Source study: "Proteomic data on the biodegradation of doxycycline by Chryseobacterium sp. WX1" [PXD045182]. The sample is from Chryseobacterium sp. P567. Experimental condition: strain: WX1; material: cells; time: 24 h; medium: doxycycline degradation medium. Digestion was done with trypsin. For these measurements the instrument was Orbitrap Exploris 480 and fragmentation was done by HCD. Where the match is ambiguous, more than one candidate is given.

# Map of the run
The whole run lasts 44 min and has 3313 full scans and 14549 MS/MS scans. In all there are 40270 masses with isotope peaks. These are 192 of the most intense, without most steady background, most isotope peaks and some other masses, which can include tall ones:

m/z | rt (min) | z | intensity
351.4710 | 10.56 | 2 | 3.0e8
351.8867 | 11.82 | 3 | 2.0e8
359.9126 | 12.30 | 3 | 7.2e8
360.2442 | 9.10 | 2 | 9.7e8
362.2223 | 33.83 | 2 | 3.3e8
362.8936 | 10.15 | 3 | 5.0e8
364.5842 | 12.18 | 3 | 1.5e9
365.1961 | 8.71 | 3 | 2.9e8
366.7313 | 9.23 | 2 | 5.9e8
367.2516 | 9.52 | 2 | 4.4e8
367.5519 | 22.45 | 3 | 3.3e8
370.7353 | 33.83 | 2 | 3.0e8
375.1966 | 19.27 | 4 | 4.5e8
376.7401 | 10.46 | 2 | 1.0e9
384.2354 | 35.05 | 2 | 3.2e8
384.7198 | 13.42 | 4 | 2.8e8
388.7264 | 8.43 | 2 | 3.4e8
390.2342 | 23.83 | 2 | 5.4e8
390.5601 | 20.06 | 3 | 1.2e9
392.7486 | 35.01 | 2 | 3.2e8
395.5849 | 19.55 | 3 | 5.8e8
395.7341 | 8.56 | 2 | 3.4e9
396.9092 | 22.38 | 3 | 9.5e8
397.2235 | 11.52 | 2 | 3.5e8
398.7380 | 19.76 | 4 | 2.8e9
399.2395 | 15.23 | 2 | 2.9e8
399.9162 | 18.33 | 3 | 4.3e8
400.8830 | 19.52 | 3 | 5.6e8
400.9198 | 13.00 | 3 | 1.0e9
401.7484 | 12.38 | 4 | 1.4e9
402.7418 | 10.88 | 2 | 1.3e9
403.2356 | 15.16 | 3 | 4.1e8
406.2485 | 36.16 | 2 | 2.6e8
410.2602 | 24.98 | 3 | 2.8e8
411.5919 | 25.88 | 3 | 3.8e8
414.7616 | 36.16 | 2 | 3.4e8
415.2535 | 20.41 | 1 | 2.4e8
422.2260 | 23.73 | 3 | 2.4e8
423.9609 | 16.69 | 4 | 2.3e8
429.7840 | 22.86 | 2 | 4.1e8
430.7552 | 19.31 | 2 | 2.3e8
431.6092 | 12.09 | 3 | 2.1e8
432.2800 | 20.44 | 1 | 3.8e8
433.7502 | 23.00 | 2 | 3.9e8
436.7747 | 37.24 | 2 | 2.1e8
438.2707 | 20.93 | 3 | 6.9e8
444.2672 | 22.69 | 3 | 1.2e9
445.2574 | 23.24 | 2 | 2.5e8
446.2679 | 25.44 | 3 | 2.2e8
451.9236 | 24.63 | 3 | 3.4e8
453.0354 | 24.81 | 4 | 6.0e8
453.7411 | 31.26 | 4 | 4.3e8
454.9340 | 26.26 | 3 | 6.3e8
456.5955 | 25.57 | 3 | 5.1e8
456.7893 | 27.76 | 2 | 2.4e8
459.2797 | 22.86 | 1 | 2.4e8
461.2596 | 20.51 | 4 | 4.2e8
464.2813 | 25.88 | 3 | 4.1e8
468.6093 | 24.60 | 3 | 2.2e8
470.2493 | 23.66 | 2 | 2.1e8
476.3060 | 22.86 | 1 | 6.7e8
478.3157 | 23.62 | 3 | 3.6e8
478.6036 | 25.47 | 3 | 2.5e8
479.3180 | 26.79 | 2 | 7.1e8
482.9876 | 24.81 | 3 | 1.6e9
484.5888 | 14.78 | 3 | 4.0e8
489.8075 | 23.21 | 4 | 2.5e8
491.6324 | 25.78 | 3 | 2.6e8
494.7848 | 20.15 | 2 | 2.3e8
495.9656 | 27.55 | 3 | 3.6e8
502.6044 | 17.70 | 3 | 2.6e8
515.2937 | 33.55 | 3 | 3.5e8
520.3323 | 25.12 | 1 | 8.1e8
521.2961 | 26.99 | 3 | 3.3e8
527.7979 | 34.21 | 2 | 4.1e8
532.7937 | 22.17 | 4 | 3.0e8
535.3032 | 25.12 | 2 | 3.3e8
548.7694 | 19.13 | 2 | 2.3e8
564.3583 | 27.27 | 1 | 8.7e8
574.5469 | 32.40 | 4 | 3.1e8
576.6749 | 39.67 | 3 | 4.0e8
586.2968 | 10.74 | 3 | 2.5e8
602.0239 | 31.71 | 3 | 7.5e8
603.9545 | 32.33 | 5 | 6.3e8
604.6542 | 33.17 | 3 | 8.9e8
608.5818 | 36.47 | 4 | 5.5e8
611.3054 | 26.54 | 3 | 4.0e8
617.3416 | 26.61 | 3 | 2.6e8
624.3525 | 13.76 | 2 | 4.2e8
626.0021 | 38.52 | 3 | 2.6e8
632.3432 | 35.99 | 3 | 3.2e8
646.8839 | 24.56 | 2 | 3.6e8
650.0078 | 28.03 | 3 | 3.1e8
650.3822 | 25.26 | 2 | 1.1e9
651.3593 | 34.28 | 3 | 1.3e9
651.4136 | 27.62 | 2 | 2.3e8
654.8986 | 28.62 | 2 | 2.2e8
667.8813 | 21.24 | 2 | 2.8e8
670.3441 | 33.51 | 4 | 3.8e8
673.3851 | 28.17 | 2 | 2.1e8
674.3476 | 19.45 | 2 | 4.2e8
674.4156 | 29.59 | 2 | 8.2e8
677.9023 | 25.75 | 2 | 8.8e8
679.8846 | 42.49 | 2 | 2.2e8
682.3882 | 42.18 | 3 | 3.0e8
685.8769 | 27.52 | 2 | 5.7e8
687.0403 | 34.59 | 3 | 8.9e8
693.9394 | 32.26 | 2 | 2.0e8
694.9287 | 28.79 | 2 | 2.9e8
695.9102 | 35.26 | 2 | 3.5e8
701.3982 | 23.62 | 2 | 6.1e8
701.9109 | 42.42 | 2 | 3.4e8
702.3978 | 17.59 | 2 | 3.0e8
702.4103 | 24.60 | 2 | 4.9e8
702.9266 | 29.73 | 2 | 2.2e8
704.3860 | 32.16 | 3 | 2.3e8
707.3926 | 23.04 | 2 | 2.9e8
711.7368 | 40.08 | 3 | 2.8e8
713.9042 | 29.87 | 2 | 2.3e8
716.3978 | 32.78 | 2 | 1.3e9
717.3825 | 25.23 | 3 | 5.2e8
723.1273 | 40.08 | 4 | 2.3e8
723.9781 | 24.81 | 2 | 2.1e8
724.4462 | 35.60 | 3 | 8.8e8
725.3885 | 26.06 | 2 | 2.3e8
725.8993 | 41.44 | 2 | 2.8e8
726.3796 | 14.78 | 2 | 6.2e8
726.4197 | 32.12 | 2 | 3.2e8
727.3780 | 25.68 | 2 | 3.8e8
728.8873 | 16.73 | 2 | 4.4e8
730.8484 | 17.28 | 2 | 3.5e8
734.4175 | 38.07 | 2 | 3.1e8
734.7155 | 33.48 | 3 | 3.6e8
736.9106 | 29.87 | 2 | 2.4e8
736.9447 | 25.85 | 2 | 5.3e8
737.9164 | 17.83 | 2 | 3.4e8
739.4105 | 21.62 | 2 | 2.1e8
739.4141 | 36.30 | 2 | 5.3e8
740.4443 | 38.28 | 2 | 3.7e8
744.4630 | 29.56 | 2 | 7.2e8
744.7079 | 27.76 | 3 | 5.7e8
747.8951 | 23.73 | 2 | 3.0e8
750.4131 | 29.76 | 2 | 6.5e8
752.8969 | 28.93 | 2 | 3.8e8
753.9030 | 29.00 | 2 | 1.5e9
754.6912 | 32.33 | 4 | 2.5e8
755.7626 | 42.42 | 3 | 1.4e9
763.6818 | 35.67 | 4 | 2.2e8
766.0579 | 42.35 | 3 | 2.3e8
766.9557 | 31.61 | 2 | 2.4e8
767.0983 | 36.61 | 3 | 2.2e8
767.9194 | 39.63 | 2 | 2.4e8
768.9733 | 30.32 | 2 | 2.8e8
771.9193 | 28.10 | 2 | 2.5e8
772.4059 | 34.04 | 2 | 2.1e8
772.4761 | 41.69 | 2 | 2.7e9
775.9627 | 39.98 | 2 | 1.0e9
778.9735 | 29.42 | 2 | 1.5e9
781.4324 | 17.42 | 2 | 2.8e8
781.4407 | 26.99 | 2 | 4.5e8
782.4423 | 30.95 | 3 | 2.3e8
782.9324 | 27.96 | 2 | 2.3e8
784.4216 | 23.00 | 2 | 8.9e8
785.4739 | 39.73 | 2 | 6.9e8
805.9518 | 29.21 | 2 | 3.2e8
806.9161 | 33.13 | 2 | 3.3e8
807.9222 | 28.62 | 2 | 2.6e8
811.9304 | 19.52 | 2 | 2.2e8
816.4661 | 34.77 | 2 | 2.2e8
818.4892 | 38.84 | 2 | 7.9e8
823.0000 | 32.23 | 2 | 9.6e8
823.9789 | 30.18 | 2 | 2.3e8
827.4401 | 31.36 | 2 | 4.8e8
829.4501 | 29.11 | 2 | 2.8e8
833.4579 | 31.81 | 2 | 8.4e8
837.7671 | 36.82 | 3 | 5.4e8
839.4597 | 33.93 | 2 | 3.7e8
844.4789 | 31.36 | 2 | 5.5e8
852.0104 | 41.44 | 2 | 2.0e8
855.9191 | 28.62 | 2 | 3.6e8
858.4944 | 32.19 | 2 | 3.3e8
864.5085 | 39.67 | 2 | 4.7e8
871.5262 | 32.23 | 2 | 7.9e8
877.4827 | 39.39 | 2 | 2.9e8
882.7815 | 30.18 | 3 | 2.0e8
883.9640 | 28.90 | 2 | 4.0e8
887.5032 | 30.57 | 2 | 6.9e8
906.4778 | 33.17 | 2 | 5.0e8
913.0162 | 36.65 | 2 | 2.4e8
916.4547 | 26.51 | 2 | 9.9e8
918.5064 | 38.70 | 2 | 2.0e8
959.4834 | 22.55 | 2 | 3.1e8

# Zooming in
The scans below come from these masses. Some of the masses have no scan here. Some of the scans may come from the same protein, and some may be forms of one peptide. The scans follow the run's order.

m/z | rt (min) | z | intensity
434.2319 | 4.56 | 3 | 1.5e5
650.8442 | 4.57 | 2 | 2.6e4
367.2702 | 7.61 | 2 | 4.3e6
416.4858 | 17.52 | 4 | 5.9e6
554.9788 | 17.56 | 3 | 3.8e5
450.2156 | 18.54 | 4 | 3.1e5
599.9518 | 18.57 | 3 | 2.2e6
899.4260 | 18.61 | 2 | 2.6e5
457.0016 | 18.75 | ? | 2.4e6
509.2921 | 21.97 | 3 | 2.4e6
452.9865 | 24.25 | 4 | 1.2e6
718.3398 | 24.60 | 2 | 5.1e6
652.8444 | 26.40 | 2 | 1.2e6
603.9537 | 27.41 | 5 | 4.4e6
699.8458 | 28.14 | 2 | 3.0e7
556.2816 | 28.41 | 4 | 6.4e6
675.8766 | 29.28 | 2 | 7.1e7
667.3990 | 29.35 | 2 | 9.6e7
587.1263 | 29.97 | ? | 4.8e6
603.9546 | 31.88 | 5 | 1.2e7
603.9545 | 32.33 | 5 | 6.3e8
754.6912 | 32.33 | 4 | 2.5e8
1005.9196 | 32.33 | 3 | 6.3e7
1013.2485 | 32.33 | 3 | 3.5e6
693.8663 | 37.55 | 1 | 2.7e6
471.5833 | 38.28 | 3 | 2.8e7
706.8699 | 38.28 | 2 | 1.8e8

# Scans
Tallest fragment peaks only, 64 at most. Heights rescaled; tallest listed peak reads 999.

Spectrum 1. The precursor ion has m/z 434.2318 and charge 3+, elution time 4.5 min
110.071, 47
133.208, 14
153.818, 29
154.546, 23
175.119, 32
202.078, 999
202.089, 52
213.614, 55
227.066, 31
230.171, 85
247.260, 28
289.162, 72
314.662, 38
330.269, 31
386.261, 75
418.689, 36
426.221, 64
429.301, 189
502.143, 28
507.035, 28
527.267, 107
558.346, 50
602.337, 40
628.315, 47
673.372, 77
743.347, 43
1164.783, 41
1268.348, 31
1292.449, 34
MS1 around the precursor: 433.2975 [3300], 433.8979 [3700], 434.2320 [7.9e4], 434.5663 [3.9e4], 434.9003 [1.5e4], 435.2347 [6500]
Candidates, best first:
#1 AK(+229.16)EDTTHNR (high)
What each peak is:
m/z 110.07: imm. H
m/z 175.12: y1
m/z 213.61: y3^2+
m/z 230.17: intact tag
m/z 289.16: y2
m/z 314.66: y5^2+
m/z 426.22: y3
m/z 429.30: b2
m/z 527.27: y4
m/z 558.35: b3
m/z 602.34: int K(+229.16)ED
m/z 628.32: y5
m/z 673.37: b4
m/z 743.35: y6

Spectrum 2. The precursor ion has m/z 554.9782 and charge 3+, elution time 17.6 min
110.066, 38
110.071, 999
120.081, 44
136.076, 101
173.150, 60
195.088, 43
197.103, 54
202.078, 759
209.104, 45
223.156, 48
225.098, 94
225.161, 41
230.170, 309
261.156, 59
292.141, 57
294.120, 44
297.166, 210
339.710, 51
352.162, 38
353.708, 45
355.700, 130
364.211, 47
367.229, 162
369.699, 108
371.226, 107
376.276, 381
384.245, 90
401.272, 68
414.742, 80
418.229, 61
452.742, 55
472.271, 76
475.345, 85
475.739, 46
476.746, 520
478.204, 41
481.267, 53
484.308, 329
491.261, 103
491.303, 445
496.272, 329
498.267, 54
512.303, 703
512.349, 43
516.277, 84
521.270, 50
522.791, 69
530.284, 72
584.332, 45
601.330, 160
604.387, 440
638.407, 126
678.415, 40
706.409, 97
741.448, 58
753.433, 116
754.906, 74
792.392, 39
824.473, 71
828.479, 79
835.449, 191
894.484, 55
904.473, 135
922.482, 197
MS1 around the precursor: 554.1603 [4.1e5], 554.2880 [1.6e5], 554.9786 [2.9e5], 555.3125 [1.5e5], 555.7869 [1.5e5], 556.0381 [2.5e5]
Candidates, best first:
#1 (+229.16)-HEPLESHIDK(+229.16) (high)
What each peak is:
m/z 110.07: imm. H
m/z 197.10: int SH-28
m/z 225.10: int SH
m/z 230.17: intact tag
m/z 297.17: b3^2+
m/z 353.71: b4^2+
m/z 367.23: b1
m/z 371.23: y4^2+
m/z 376.28: y1
m/z 414.74: y5^2+
m/z 418.23: b5^2+
m/z 452.74: b6-18^2+
m/z 491.30: y2
m/z 496.27: b2
m/z 521.27: b7-18^2+
m/z 584.33: y8^2+
m/z 604.39: y3
m/z 678.42: a4
m/z 706.41: b4
m/z 741.45: y4
m/z 828.48: y5
m/z 835.45: b5
m/z 894.48: a6
m/z 904.47: b6-18
m/z 922.48: b6

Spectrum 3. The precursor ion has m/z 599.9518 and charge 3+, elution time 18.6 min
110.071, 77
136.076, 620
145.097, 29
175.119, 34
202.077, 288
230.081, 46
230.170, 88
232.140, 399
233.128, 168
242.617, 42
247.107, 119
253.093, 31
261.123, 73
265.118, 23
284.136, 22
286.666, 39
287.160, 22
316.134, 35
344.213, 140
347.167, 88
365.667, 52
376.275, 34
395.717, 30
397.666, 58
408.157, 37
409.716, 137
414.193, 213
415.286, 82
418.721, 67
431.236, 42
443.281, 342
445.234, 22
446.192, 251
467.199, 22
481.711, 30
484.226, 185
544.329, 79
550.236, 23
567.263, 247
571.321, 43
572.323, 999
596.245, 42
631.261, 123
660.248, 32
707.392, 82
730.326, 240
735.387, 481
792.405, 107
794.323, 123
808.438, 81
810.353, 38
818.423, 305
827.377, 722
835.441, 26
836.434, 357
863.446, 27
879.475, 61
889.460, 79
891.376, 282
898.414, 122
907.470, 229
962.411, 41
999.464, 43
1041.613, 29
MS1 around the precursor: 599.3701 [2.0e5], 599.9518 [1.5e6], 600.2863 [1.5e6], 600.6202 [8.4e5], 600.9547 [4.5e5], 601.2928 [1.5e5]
Candidates, best first:
#1 (+229.16)-NVEYTAPYM(+15.99)HDGR (high)
What each peak is:
m/z 110.07: imm. H
m/z 136.08: imm. Y
m/z 175.12: y1
m/z 230.17: intact tag
m/z 232.14: y2
m/z 233.13: int PY-28
m/z 242.62: y4^2+
m/z 247.11: int YT-18
m/z 253.09: int HD
m/z 261.12: int PY
m/z 265.12: int YT
m/z 284.14: y5-64^2+
m/z 316.13: y5^2+
m/z 344.21: b1
m/z 347.17: y3
m/z 365.67: y6-64^2+
m/z 397.67: y6^2+
m/z 408.16: int PYM(+15.99)
m/z 414.19: y7-64^2+
m/z 415.29: a2
m/z 443.28: b2
m/z 446.19: y7^2+
m/z 467.20: y4-17
m/z 481.71: y8^2+
m/z 484.23: y4
m/z 544.33: a3
m/z 567.26: y5-64
m/z 572.32: b3
m/z 631.26: y5
m/z 660.25: int PYM(+15.99)HD
m/z 707.39: a4
m/z 730.33: y6-64
m/z 735.39: b4
m/z 794.32: y6
m/z 808.44: a5
m/z 818.42: b5-18
m/z 827.38: y7-64
m/z 836.43: b5
m/z 879.48: a6
m/z 889.46: b6-18
m/z 891.38: y7
m/z 898.41: y8-64
m/z 907.47: b6
m/z 962.41: y8
m/z 999.46: y9-64

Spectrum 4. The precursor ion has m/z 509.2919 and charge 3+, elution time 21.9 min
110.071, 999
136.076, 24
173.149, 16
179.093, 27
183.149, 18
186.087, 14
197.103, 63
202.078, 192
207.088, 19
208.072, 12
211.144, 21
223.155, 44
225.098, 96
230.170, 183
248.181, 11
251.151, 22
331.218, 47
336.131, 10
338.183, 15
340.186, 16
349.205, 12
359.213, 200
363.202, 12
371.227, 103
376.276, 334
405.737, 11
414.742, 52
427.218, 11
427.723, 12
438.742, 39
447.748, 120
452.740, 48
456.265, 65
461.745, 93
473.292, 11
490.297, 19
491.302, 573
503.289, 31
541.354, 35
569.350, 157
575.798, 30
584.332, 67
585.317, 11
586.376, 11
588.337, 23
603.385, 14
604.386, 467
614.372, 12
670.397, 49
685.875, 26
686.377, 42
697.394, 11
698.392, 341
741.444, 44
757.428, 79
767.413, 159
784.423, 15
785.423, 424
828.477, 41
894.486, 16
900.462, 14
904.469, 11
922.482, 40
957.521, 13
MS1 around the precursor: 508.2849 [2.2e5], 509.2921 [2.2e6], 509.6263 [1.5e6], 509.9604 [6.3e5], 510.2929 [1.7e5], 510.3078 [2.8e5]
Against scan 2, the neutral mass is about 137.06 Da lighter. The peaks in common include that scan's y1, y2, y3, y4, y4^2+, y5, y5^2+ and y8^2+. Moved by the same mass: scan 2's b2 to 359.21 (b1 here), b4 to 569.35 (b3 here), b5 to 698.39 (b4 here), b6 to 785.42 (b5 here).
Candidates, best first:
#1 (+229.16)-EPLESHIDK(+229.16) (high)
What each peak is:
m/z 110.07: imm. H
m/z 183.15: int PL-28
m/z 197.10: int SH-28
m/z 207.09: int SH-18
m/z 211.14: int PL
m/z 223.16: int HI-28
m/z 225.10: int SH
m/z 230.17: intact tag
m/z 251.15: int HI
m/z 331.22: a1
m/z 338.18: int SHI
m/z 340.19: int PLE
m/z 359.21: b1
m/z 371.23: y4^2+
m/z 376.28: y1
m/z 405.74: y5-18^2+
m/z 414.74: y5^2+
m/z 427.22: int PLES
m/z 452.74: b6-18^2+
m/z 456.27: b2
m/z 461.75: b6^2+
m/z 473.29: y2-18
m/z 491.30: y2
m/z 503.29: p-18^3+
m/z 541.35: a3
m/z 569.35: b3
m/z 575.80: b8^2+
m/z 584.33: y8^2+
m/z 586.38: y3-18
m/z 604.39: y3
m/z 670.40: a4
m/z 698.39: b4
m/z 741.44: y4
m/z 757.43: a5
m/z 767.41: b5-18
m/z 785.42: b5
m/z 828.48: y5
m/z 894.49: a6
m/z 904.47: b6-18
m/z 922.48: b6
m/z 957.52: y6

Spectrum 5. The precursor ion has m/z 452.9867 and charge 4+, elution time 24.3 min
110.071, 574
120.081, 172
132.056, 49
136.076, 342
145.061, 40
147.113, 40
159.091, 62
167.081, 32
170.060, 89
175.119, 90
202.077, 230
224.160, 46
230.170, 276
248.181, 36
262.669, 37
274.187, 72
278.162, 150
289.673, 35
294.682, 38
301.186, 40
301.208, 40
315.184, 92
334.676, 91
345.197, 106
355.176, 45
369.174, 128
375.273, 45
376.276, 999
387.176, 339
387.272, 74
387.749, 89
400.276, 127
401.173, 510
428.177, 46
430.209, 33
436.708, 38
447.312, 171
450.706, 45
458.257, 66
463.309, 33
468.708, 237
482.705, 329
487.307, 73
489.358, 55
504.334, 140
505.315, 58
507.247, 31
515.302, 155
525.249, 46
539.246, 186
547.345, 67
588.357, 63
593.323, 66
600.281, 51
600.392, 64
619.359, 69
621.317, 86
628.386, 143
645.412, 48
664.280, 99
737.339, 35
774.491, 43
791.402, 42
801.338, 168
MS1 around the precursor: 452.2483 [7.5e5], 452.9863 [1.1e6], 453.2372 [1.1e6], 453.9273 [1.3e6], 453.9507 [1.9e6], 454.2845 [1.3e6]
Candidates, best first:
#1 (+229.16)-DM(+15.99)GDHYLLN(+0.98)GAK(+229.16) (fairly high)
What each peak is:
m/z 110.07: imm. H
m/z 136.08: imm. Y
m/z 224.16: y2^2+
m/z 230.17: intact tag
m/z 345.20: b1
m/z 376.28: y1
m/z 401.17: b5^2+
m/z 447.31: y2
m/z 482.71: b6^2+
m/z 487.31: y3-17
m/z 504.33: y3
m/z 539.25: b7^2+
m/z 600.28: b4-64
m/z 619.36: y4
m/z 664.28: b4
m/z 737.34: b5-64
m/z 801.34: b5

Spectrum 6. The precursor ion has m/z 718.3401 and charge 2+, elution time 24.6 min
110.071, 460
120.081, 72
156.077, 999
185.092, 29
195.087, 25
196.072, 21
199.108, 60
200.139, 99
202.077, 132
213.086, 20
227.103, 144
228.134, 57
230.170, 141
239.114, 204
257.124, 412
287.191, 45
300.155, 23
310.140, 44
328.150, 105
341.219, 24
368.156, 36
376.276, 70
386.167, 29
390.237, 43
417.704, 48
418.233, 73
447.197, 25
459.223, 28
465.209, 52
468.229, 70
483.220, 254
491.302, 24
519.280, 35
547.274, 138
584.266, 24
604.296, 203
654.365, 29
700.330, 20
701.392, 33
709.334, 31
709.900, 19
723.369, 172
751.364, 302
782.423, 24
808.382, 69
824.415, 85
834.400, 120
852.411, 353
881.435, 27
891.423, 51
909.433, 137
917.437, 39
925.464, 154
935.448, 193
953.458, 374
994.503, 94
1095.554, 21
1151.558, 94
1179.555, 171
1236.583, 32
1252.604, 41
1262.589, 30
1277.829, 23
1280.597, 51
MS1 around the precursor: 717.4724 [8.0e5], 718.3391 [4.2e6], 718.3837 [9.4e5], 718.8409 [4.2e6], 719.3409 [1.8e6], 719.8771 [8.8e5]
Candidates, best first:
#1 (+229.16)-GMEGFTTPETH (high)
What each peak is:
m/z 110.07: imm. H
m/z 120.08: imm. F
m/z 156.08: y1
m/z 199.11: int TP
m/z 227.10: int PE
m/z 230.17: intact tag
m/z 239.11: y2-18
m/z 257.12: y2
m/z 287.19: b1
m/z 300.16: int TTP
m/z 310.14: int TPE-18
m/z 328.15: int TPE
m/z 368.16: y3-18
m/z 386.17: y3
m/z 390.24: a2
m/z 418.23: b2
m/z 465.21: y4-18
m/z 483.22: y4
m/z 519.28: a3
m/z 547.27: b3
m/z 584.27: y5
m/z 604.30: b4
m/z 709.33: p-18^2+
m/z 723.37: a5
m/z 751.36: b5
m/z 824.42: a6
m/z 834.40: b6-18
m/z 852.41: b6
m/z 925.46: a7
m/z 935.45: b7-18
m/z 953.46: b7
m/z 1151.56: a9
m/z 1179.56: b9
m/z 1252.60: a10
m/z 1262.59: b10-18
m/z 1280.60: b10

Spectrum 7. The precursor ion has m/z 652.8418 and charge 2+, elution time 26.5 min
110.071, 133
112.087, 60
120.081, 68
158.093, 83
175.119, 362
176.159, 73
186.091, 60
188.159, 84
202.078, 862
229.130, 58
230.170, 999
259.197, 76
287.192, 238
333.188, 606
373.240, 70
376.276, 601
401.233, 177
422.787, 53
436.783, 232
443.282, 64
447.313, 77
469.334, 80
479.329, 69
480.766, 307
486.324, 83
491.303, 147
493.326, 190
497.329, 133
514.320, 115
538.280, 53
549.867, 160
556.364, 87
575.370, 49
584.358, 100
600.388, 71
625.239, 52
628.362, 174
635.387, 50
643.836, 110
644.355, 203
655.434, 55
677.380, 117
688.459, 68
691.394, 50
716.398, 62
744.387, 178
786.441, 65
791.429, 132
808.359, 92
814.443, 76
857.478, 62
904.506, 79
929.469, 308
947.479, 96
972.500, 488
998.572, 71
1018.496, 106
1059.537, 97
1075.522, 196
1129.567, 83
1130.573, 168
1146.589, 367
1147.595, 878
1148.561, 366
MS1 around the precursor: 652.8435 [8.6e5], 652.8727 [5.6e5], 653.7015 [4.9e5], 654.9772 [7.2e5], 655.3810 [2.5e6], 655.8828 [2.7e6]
Candidates, best first:
#1 (+229.16)-GPLSC(+57.02)LN(+0.98)SAR (high)
What each peak is:
m/z 112.09: imm. R-17
m/z 158.09: y1-17
m/z 175.12: y1
m/z 229.13: y2-17
m/z 230.17: intact tag
m/z 259.20: a1
m/z 287.19: b1
m/z 333.19: y3
m/z 469.33: a3
m/z 497.33: b3
m/z 556.36: a4
m/z 584.36: b4
m/z 643.84: p-18^2+
m/z 716.40: a5
m/z 744.39: b5
m/z 808.36: y7
m/z 857.48: b6
m/z 972.50: b7
m/z 1018.50: y9
m/z 1059.54: b8
m/z 1130.57: b9

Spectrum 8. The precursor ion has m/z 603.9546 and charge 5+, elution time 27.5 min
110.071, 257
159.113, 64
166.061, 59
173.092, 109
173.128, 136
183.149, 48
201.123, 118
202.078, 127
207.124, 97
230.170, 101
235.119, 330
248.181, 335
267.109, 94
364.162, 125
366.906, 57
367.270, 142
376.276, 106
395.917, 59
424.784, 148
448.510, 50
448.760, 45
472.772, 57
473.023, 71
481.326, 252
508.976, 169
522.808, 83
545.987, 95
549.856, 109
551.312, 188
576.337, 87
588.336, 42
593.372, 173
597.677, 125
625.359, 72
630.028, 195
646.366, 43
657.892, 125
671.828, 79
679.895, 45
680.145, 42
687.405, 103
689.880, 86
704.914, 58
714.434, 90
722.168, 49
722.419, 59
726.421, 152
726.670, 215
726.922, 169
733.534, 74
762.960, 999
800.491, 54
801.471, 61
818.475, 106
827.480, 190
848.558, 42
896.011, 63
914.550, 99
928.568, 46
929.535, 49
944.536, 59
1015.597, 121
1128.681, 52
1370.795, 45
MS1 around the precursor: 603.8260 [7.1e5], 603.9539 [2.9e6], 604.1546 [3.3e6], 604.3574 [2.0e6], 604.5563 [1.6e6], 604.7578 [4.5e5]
Candidates, best first:
#1 (+229.16)-ISVQSIGLTPHEPLESHIDK(+229.16)K(+229.16) (high)
What each peak is:
m/z 110.07: imm. H
m/z 173.13: int SI-28
m/z 201.12: int SI
m/z 207.12: int PH-28
m/z 230.17: intact tag
m/z 235.12: int PH
m/z 267.11: int HE
m/z 364.16: int PHE
m/z 366.91: y5^3+
m/z 367.27: y2^2+
m/z 376.28: y1
m/z 395.92: y6^3+
m/z 424.78: y3^2+
m/z 481.33: y4^2+
m/z 508.98: y9^3+
m/z 549.86: y5^2+
m/z 593.37: y6^2+
m/z 597.68: y11^3+
m/z 630.03: y12^3+
m/z 657.89: y7^2+
m/z 714.43: y8^2+
m/z 733.53: y2
m/z 762.96: y9^2+
m/z 818.48: y10-18^2+
m/z 827.48: y10^2+
m/z 848.56: y3
m/z 896.01: y11^2+
m/z 914.55: b7
m/z 944.54: y12^2+
m/z 1128.68: b9

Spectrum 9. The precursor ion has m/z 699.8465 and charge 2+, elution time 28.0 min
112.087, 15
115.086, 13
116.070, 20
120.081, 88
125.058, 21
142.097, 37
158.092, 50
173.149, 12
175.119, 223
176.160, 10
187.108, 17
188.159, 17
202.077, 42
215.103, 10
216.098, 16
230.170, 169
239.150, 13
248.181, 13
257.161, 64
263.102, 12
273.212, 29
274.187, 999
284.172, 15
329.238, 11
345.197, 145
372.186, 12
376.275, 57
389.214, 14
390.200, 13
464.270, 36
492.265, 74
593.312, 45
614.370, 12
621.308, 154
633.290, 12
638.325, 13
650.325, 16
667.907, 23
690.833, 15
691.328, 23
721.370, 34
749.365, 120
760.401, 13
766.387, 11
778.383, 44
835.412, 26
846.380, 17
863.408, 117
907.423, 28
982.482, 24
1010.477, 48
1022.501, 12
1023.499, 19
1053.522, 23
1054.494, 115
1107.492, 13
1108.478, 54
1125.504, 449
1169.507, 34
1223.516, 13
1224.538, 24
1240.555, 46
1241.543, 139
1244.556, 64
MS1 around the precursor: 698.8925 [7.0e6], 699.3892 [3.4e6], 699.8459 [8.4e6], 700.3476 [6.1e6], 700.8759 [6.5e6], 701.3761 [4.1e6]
Candidates, best first:
#1 (+229.16)-DFEQNFDVR (high)
What each peak is:
m/z 112.09: imm. R-17
m/z 120.08: imm. F
m/z 158.09: y1-17
m/z 175.12: y1
m/z 187.11: int DV-28
m/z 215.10: int DV
m/z 230.17: intact tag
m/z 257.16: y2-17
m/z 263.10: int FD
m/z 274.19: y2
m/z 345.20: b1
m/z 372.19: y3-17
m/z 389.21: y3
m/z 464.27: a2
m/z 492.27: b2
m/z 593.31: a3
m/z 621.31: b3
m/z 650.33: y5
m/z 691.33: p-17^2+
m/z 721.37: a4
m/z 749.37: b4
m/z 778.38: y6
m/z 835.41: a5
m/z 846.38: b5-17
m/z 863.41: b5
m/z 907.42: y7
m/z 982.48: a6
m/z 1010.48: b6
m/z 1054.49: y8
m/z 1107.49: b7-18
m/z 1108.48: b7-17
m/z 1125.50: b7

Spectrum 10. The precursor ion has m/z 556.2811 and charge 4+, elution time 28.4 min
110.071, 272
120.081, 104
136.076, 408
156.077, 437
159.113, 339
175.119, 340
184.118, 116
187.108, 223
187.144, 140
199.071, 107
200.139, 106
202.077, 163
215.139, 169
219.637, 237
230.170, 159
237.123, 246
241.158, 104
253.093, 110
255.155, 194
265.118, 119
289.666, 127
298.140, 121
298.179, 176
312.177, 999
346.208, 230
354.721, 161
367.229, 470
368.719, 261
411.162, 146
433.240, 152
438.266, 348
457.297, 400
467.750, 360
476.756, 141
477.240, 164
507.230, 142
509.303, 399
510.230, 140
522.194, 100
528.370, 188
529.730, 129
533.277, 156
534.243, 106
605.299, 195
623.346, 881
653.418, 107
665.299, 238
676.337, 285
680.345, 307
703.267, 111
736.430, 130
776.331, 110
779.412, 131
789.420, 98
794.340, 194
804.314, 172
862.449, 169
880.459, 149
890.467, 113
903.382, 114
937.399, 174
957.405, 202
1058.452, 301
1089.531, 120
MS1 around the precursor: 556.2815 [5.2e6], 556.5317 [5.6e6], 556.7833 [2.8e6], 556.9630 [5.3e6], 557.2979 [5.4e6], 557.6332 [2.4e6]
Candidates, best first:
#1 (+229.16)-HAANLESVITYEGTHDVH (high)
What each peak is:
m/z 110.07: imm. H
m/z 136.08: imm. Y
m/z 156.08: y1
m/z 159.11: int SV-28
m/z 184.12: b1^2+
m/z 187.11: int SV
m/z 187.14: int IT-28
m/z 215.14: int IT
m/z 219.64: b2^2+
m/z 230.17: intact tag
m/z 237.12: int TY-28
m/z 253.09: int HD
m/z 255.16: b3^2+
m/z 265.12: int TY
m/z 312.18: b4^2+
m/z 367.23: b1
m/z 368.72: b5^2+
m/z 411.16: int GTHD
m/z 433.24: b6^2+
m/z 438.27: b2
m/z 467.75: b7-18^2+
m/z 476.76: b7^2+
m/z 507.23: y4
m/z 509.30: b3
m/z 529.73: y9^2+
m/z 623.35: b4
m/z 665.30: y6
m/z 736.43: b5
m/z 776.33: y7-18
m/z 779.41: b12^2+
m/z 794.34: y7
m/z 957.41: y8
m/z 1058.45: y9

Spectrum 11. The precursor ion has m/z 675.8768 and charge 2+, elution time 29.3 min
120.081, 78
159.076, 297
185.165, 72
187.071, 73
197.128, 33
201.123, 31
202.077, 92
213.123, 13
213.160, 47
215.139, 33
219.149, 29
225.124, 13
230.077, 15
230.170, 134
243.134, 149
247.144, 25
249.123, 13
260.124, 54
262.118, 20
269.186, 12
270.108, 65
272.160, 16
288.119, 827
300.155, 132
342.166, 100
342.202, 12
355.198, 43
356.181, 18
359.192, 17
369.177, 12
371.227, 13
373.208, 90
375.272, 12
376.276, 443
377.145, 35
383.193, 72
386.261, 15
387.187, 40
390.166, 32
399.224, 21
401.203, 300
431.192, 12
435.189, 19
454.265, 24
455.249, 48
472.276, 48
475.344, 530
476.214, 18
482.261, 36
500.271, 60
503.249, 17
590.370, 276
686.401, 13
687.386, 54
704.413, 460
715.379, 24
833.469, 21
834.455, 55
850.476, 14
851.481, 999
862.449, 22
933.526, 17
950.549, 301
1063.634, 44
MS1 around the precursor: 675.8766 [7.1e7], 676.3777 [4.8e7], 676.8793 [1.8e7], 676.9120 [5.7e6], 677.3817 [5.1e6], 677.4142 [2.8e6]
Candidates, best first:
#1 TGELVFNDVK(+229.16) (high)
What each peak is:
m/z 120.08: imm. F
m/z 159.08: b2
m/z 185.17: int LV-28
m/z 187.07: int GE
m/z 213.16: int LV
m/z 215.14: int EL-28
m/z 219.15: int VF-28
m/z 225.12: int EL-18
m/z 230.08: int ND
m/z 230.17: intact tag
m/z 243.13: int EL
m/z 247.14: int VF
m/z 260.12: a3
m/z 262.12: int FN
m/z 270.11: b3-18
m/z 288.12: b3
m/z 300.16: int GEL
m/z 342.20: int ELV
m/z 373.21: a4
m/z 376.28: y1
m/z 377.15: int FND
m/z 383.19: b4-18
m/z 399.22: int GELV
m/z 401.20: b4
m/z 472.28: a5
m/z 475.34: y2
m/z 476.21: int VFND
m/z 482.26: b5-18
m/z 500.27: b5
m/z 590.37: y3
m/z 686.40: y4-18
m/z 687.39: y4-17
m/z 704.41: y4
m/z 833.47: y5-18
m/z 834.46: y5-17
m/z 851.48: y5
m/z 933.53: y6-17
m/z 950.55: y6
m/z 1063.63: y7

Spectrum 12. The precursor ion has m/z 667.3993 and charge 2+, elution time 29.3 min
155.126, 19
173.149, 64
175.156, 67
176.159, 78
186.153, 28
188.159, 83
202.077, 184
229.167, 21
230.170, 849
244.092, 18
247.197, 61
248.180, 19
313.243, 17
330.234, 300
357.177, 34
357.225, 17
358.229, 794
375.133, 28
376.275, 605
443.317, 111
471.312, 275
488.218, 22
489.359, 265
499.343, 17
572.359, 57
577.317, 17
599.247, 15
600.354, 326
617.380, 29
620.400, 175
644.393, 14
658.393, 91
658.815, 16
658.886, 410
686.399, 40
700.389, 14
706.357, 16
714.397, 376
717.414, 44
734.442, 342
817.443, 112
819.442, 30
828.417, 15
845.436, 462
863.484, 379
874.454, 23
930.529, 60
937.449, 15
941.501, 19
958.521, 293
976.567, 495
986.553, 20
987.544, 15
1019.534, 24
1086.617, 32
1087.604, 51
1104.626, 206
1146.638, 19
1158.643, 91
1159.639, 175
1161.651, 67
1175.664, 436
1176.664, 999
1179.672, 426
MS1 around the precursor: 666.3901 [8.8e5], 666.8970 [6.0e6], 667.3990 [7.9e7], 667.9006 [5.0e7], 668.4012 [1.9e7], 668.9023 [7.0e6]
Candidates, best first:
#1 (+229.16)-QIENMIK(+229.16) (fairly high)
What each peak is:
m/z 230.17: intact tag
m/z 244.09: int EN
m/z 330.23: a1
m/z 357.18: int IEN
m/z 358.23: b1
m/z 375.13: int ENM
m/z 376.28: y1
m/z 443.32: a2
m/z 471.31: b2
m/z 488.22: int IENM
m/z 489.36: y2
m/z 572.36: a3
m/z 600.35: b3
m/z 620.40: y3
m/z 658.39: p-18^2+
m/z 658.89: p-17^2+
m/z 686.40: a4
m/z 714.40: b4
m/z 717.41: y4-17
m/z 734.44: y4
m/z 817.44: a5
m/z 828.42: b5-17
m/z 845.44: b5
m/z 863.48: y5
m/z 930.53: a6
m/z 941.50: b6-17
m/z 958.52: b6
m/z 976.57: y6

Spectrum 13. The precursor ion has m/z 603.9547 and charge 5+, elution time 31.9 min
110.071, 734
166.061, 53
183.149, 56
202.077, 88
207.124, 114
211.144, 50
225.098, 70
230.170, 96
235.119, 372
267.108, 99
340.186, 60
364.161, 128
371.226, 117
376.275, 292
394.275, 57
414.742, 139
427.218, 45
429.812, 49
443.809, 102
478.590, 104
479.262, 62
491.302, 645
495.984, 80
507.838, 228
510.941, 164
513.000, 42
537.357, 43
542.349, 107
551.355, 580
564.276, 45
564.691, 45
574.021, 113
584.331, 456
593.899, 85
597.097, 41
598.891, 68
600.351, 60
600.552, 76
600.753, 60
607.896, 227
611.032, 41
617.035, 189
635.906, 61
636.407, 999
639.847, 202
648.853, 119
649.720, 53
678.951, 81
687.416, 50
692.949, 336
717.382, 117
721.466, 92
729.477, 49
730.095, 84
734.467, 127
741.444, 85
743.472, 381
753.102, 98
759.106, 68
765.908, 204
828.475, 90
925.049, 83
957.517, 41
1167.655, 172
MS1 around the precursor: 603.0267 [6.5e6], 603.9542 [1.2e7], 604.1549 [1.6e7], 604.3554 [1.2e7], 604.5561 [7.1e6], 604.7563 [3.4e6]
Compared with scan 2, the neutral mass is about 1352.82 Da heavier. Recurring here: scan 2's y1, y2, y4, y4^2+, y5, y5^2+ and y8^2+.
Candidates, best first:
#1 (+229.16)-K(+229.16)ISVQSIGLTPHEPLESHIDK(+229.16) (high)
What each peak is:
m/z 110.07: imm. H
m/z 183.15: int PL-28
m/z 207.12: int PH-28
m/z 211.14: int PL
m/z 225.10: int SH
m/z 230.17: intact tag
m/z 235.12: int PH
m/z 267.11: int HE
m/z 340.19: int EPL
m/z 364.16: int PHE
m/z 371.23: y4^2+
m/z 376.28: y1
m/z 394.28: b3^2+
m/z 414.74: y5^2+
m/z 427.22: int PLES
m/z 443.81: b4^2+
m/z 478.59: y10^3+
m/z 479.26: y6^2+
m/z 491.30: y2
m/z 507.84: b5^2+
m/z 510.94: y11^3+
m/z 542.35: b6-18^2+
m/z 551.36: b6^2+
m/z 564.28: int PLESH
m/z 574.02: b12^3+
m/z 584.33: y8^2+
m/z 598.89: b7-18^2+
m/z 600.35: p-18^5+
m/z 600.55: p-17^5+
m/z 600.75: p-17^5+ 13C
m/z 607.90: b7^2+
m/z 617.04: b13^3+
m/z 636.41: b8^2+
m/z 639.85: y9-18^2+
m/z 648.85: y9^2+
m/z 692.95: b9^2+
m/z 717.38: y10^2+
m/z 730.10: b16^3+
m/z 734.47: b10-18^2+
m/z 741.44: y4
m/z 743.47: b10^2+
m/z 759.11: b17^3+
m/z 765.91: y11^2+
m/z 828.48: y5
m/z 925.05: b13^2+
m/z 957.52: y6
m/z 1167.66: y8

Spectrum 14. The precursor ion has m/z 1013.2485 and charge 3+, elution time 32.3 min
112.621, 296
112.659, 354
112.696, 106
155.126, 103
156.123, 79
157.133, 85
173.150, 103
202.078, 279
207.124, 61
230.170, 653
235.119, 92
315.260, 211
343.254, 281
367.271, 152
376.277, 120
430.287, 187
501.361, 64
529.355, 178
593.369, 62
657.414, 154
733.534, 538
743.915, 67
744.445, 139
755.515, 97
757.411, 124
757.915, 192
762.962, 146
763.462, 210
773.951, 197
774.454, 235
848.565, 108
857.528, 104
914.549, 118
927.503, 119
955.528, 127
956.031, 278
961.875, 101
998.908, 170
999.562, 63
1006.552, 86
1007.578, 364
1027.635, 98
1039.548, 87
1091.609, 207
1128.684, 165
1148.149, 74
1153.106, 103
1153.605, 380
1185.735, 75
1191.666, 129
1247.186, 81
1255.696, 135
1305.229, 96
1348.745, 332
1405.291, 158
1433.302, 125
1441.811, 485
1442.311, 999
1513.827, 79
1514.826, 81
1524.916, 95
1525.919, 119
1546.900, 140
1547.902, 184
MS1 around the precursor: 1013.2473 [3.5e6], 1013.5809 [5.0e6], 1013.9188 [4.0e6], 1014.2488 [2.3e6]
Candidates, best first: no confident match

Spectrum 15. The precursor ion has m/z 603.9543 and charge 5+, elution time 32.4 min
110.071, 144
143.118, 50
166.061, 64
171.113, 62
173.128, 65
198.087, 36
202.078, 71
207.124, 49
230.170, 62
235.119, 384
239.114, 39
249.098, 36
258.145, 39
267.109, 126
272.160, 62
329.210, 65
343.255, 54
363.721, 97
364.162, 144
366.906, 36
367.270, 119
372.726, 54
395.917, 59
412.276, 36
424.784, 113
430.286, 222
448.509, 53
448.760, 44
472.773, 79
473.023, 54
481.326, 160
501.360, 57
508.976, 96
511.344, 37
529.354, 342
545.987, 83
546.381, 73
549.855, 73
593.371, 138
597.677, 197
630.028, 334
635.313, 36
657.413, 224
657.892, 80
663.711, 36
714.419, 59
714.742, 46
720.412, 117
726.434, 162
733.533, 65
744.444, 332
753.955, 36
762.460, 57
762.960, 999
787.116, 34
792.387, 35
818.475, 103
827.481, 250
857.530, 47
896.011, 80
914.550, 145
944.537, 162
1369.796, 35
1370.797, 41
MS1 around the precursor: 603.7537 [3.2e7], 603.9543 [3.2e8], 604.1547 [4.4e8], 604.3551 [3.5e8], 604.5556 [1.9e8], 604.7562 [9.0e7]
Same precursor as scan 8, but 5 min later. The peaks in common include that scan's y7^2+, y9^2+, y9^3+, y10^2+, y11^2+, y11^3+, y12^2+ and y12^3+.
Candidates, best first:
#1 (+229.16)-ISVQSIGLTPHEPLESHIDK(+229.16)K(+229.16) (high)
What each peak is:
m/z 110.07: imm. H
m/z 143.12: int IG-28
m/z 171.11: int IG
m/z 207.12: int PH-28
m/z 230.17: intact tag
m/z 235.12: int PH
m/z 239.11: int HE-28
m/z 249.10: int HE-18
m/z 258.15: int SIG
m/z 267.11: int HE
m/z 272.16: int GLT
m/z 343.26: b1
m/z 364.16: int PHE
m/z 366.91: y5^3+
m/z 367.27: y2^2+
m/z 395.92: y6^3+
m/z 412.28: b2-18
m/z 424.78: y3^2+
m/z 430.29: b2
m/z 481.33: y4^2+
m/z 501.36: a3
m/z 508.98: y9^3+
m/z 511.34: b3-18
m/z 529.35: b3
m/z 549.86: y5^2+
m/z 593.37: y6^2+
m/z 597.68: y11^3+
m/z 630.03: y12^3+
m/z 657.41: b4
m/z 657.89: y7^2+
m/z 663.71: y13^3+
m/z 720.41: y15^3+
m/z 726.43: b5-18
m/z 733.53: y2
m/z 744.44: b5
m/z 753.96: y9-18^2+
m/z 762.96: y9^2+
m/z 787.12: y17^3+
m/z 818.48: y10-18^2+
m/z 827.48: y10^2+
m/z 857.53: b6
m/z 896.01: y11^2+
m/z 914.55: b7
m/z 944.54: y12^2+

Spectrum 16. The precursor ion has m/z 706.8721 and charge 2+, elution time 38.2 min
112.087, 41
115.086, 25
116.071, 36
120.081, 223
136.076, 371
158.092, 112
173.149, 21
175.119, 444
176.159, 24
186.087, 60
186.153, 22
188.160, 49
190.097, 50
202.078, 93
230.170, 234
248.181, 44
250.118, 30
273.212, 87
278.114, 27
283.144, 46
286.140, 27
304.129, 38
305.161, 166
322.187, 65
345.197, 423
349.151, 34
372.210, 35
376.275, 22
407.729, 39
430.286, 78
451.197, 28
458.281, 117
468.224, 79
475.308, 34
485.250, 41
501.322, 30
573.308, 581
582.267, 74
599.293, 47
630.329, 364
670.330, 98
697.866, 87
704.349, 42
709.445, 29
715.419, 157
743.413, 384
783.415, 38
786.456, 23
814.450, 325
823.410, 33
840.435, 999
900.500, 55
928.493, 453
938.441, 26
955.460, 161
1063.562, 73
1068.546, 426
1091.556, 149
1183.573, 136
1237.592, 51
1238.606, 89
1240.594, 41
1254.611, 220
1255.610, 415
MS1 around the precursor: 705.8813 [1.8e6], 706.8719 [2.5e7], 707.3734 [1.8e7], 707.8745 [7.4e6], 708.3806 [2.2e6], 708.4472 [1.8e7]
Candidates, best first:
#1 (+229.16)-DLDGIANYFR (high)
What each peak is:
m/z 112.09: imm. R-17
m/z 120.08: imm. F
m/z 136.08: imm. Y
m/z 158.09: y1-17
m/z 175.12: y1
m/z 186.09: int AN
m/z 230.17: intact tag
m/z 250.12: int NY-28
m/z 278.11: int NY
m/z 286.14: int LDG
m/z 305.16: y2-17
m/z 322.19: y2
m/z 345.20: b1
m/z 349.15: int ANY
m/z 430.29: a2
m/z 458.28: b2
m/z 468.22: y3-17
m/z 485.25: y3
m/z 573.31: b3
m/z 582.27: y4-17
m/z 599.29: y4
m/z 630.33: b4
m/z 670.33: y5
m/z 697.87: p-18^2+
m/z 715.42: a5
m/z 743.41: b5
m/z 783.42: y6
m/z 786.46: a6
m/z 814.45: b6
m/z 823.41: y7-17
m/z 840.44: y7
m/z 900.50: a7
m/z 928.49: b7
m/z 938.44: y8-17
m/z 955.46: y8
m/z 1063.56: a8
m/z 1068.55: y9
m/z 1091.56: b8

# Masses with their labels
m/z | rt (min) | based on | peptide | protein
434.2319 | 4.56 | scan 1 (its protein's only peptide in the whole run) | AK(+229.16)EDTTHNR | rplQ (rests on one peptide)
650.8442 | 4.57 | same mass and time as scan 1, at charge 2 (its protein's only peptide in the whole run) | AK(+229.16)EDTTHNR | rplQ (rests on one peptide)
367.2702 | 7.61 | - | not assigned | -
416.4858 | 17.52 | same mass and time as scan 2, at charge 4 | (+229.16)-HEPLESHIDK(+229.16) | Ribosome-associated translation inhibitor RaiA (A0A411DI38)
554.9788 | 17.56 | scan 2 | (+229.16)-HEPLESHIDK(+229.16) | Ribosome-associated translation inhibitor RaiA (A0A411DI38)
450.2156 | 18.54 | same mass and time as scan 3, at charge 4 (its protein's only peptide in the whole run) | (+229.16)-NVEYTAPYM(+15.99)HDGR | Cytochrome C peroxidase (A0A0N0IV88) (rests on one peptide)
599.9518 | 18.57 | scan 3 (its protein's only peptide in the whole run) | (+229.16)-NVEYTAPYM(+15.99)HDGR | Cytochrome C peroxidase (A0A0N0IV88) (rests on one peptide)
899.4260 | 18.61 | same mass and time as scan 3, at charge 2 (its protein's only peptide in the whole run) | (+229.16)-NVEYTAPYM(+15.99)HDGR | Cytochrome C peroxidase (A0A0N0IV88) (rests on one peptide)
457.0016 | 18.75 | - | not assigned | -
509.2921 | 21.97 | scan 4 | (+229.16)-EPLESHIDK(+229.16) | Ribosome-associated translation inhibitor RaiA (A0A411DI38)
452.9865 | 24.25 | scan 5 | (+229.16)-DM(+15.99)GDHYLLN(+0.98)GAK(+229.16) | glutaryl-CoA dehydrogenase (ETF) (A0AAD0YPS6)
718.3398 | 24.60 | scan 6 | (+229.16)-GMEGFTTPETH | glutaryl-CoA dehydrogenase (ETF) (A0AAD0YPS6)
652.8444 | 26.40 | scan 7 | (+229.16)-GPLSC(+57.02)LN(+0.98)SAR | glutaryl-CoA dehydrogenase (ETF) (A0AAD0YPS6)
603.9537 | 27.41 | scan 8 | (+229.16)-ISVQSIGLTPHEPLESHIDK(+229.16)K(+229.16) | Ribosome-associated translation inhibitor RaiA (A0A411DI38)
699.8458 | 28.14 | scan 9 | (+229.16)-DFEQNFDVR | 6-phosphofructokinase (A0A0N0ZZB5)
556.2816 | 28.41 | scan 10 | (+229.16)-HAANLESVITYEGTHDVH | glutaryl-CoA dehydrogenase (ETF) (A0AAD0YPS6)
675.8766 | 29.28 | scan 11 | TGELVFNDVK(+229.16) | glutaryl-CoA dehydrogenase (ETF) (A0AAD0YPS6)
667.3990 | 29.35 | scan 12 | (+229.16)-QIENMIK(+229.16) | 6-phosphofructokinase (A0A0N0ZZB5)
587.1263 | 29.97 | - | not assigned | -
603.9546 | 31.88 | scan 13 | (+229.16)-K(+229.16)ISVQSIGLTPHEPLESHIDK(+229.16) | Ribosome-associated translation inhibitor RaiA (A0A411DI38)
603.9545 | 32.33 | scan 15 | (+229.16)-ISVQSIGLTPHEPLESHIDK(+229.16)K(+229.16) | Ribosome-associated translation inhibitor RaiA (A0A411DI38)
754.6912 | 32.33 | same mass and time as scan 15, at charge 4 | (+229.16)-ISVQSIGLTPHEPLESHIDK(+229.16)K(+229.16) | Ribosome-associated translation inhibitor RaiA (A0A411DI38)
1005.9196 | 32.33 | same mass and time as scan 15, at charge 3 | (+229.16)-ISVQSIGLTPHEPLESHIDK(+229.16)K(+229.16) | Ribosome-associated translation inhibitor RaiA (A0A411DI38)
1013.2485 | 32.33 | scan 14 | not assigned | -
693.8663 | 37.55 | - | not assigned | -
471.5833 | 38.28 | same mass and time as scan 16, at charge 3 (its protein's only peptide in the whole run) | (+229.16)-DLDGIANYFR | Ferritin (A0AAD1DX14) (rests on one peptide)
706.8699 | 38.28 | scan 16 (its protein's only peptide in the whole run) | (+229.16)-DLDGIANYFR | Ferritin (A0AAD1DX14) (rests on one peptide)

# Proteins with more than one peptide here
- Scans 2, 4, 8, 13 and 15: 4 peptides of Ribosome-associated translation inhibitor RaiA (EU348_02205, A0A411DI38, Chryseobacterium indologenes). These scans cover residues 2-23 of its 96 residues.
- Scans 5, 6, 7, 10 and 11: 5 peptides of glutaryl-CoA dehydrogenase (ETF) (EG352_01720, A0AAD0YPS6, Chryseobacterium indologenes). These scans cover residues 157-168, 199-209, 219-228, 243-252 and 361-378 of its 392 residues.
- Scans 9 and 12: 2 peptides of 6-phosphofructokinase (AOB46_05370, A0A0N0ZZB5, Chryseobacterium indologenes). These scans cover residues 33-48 of its 95 residues.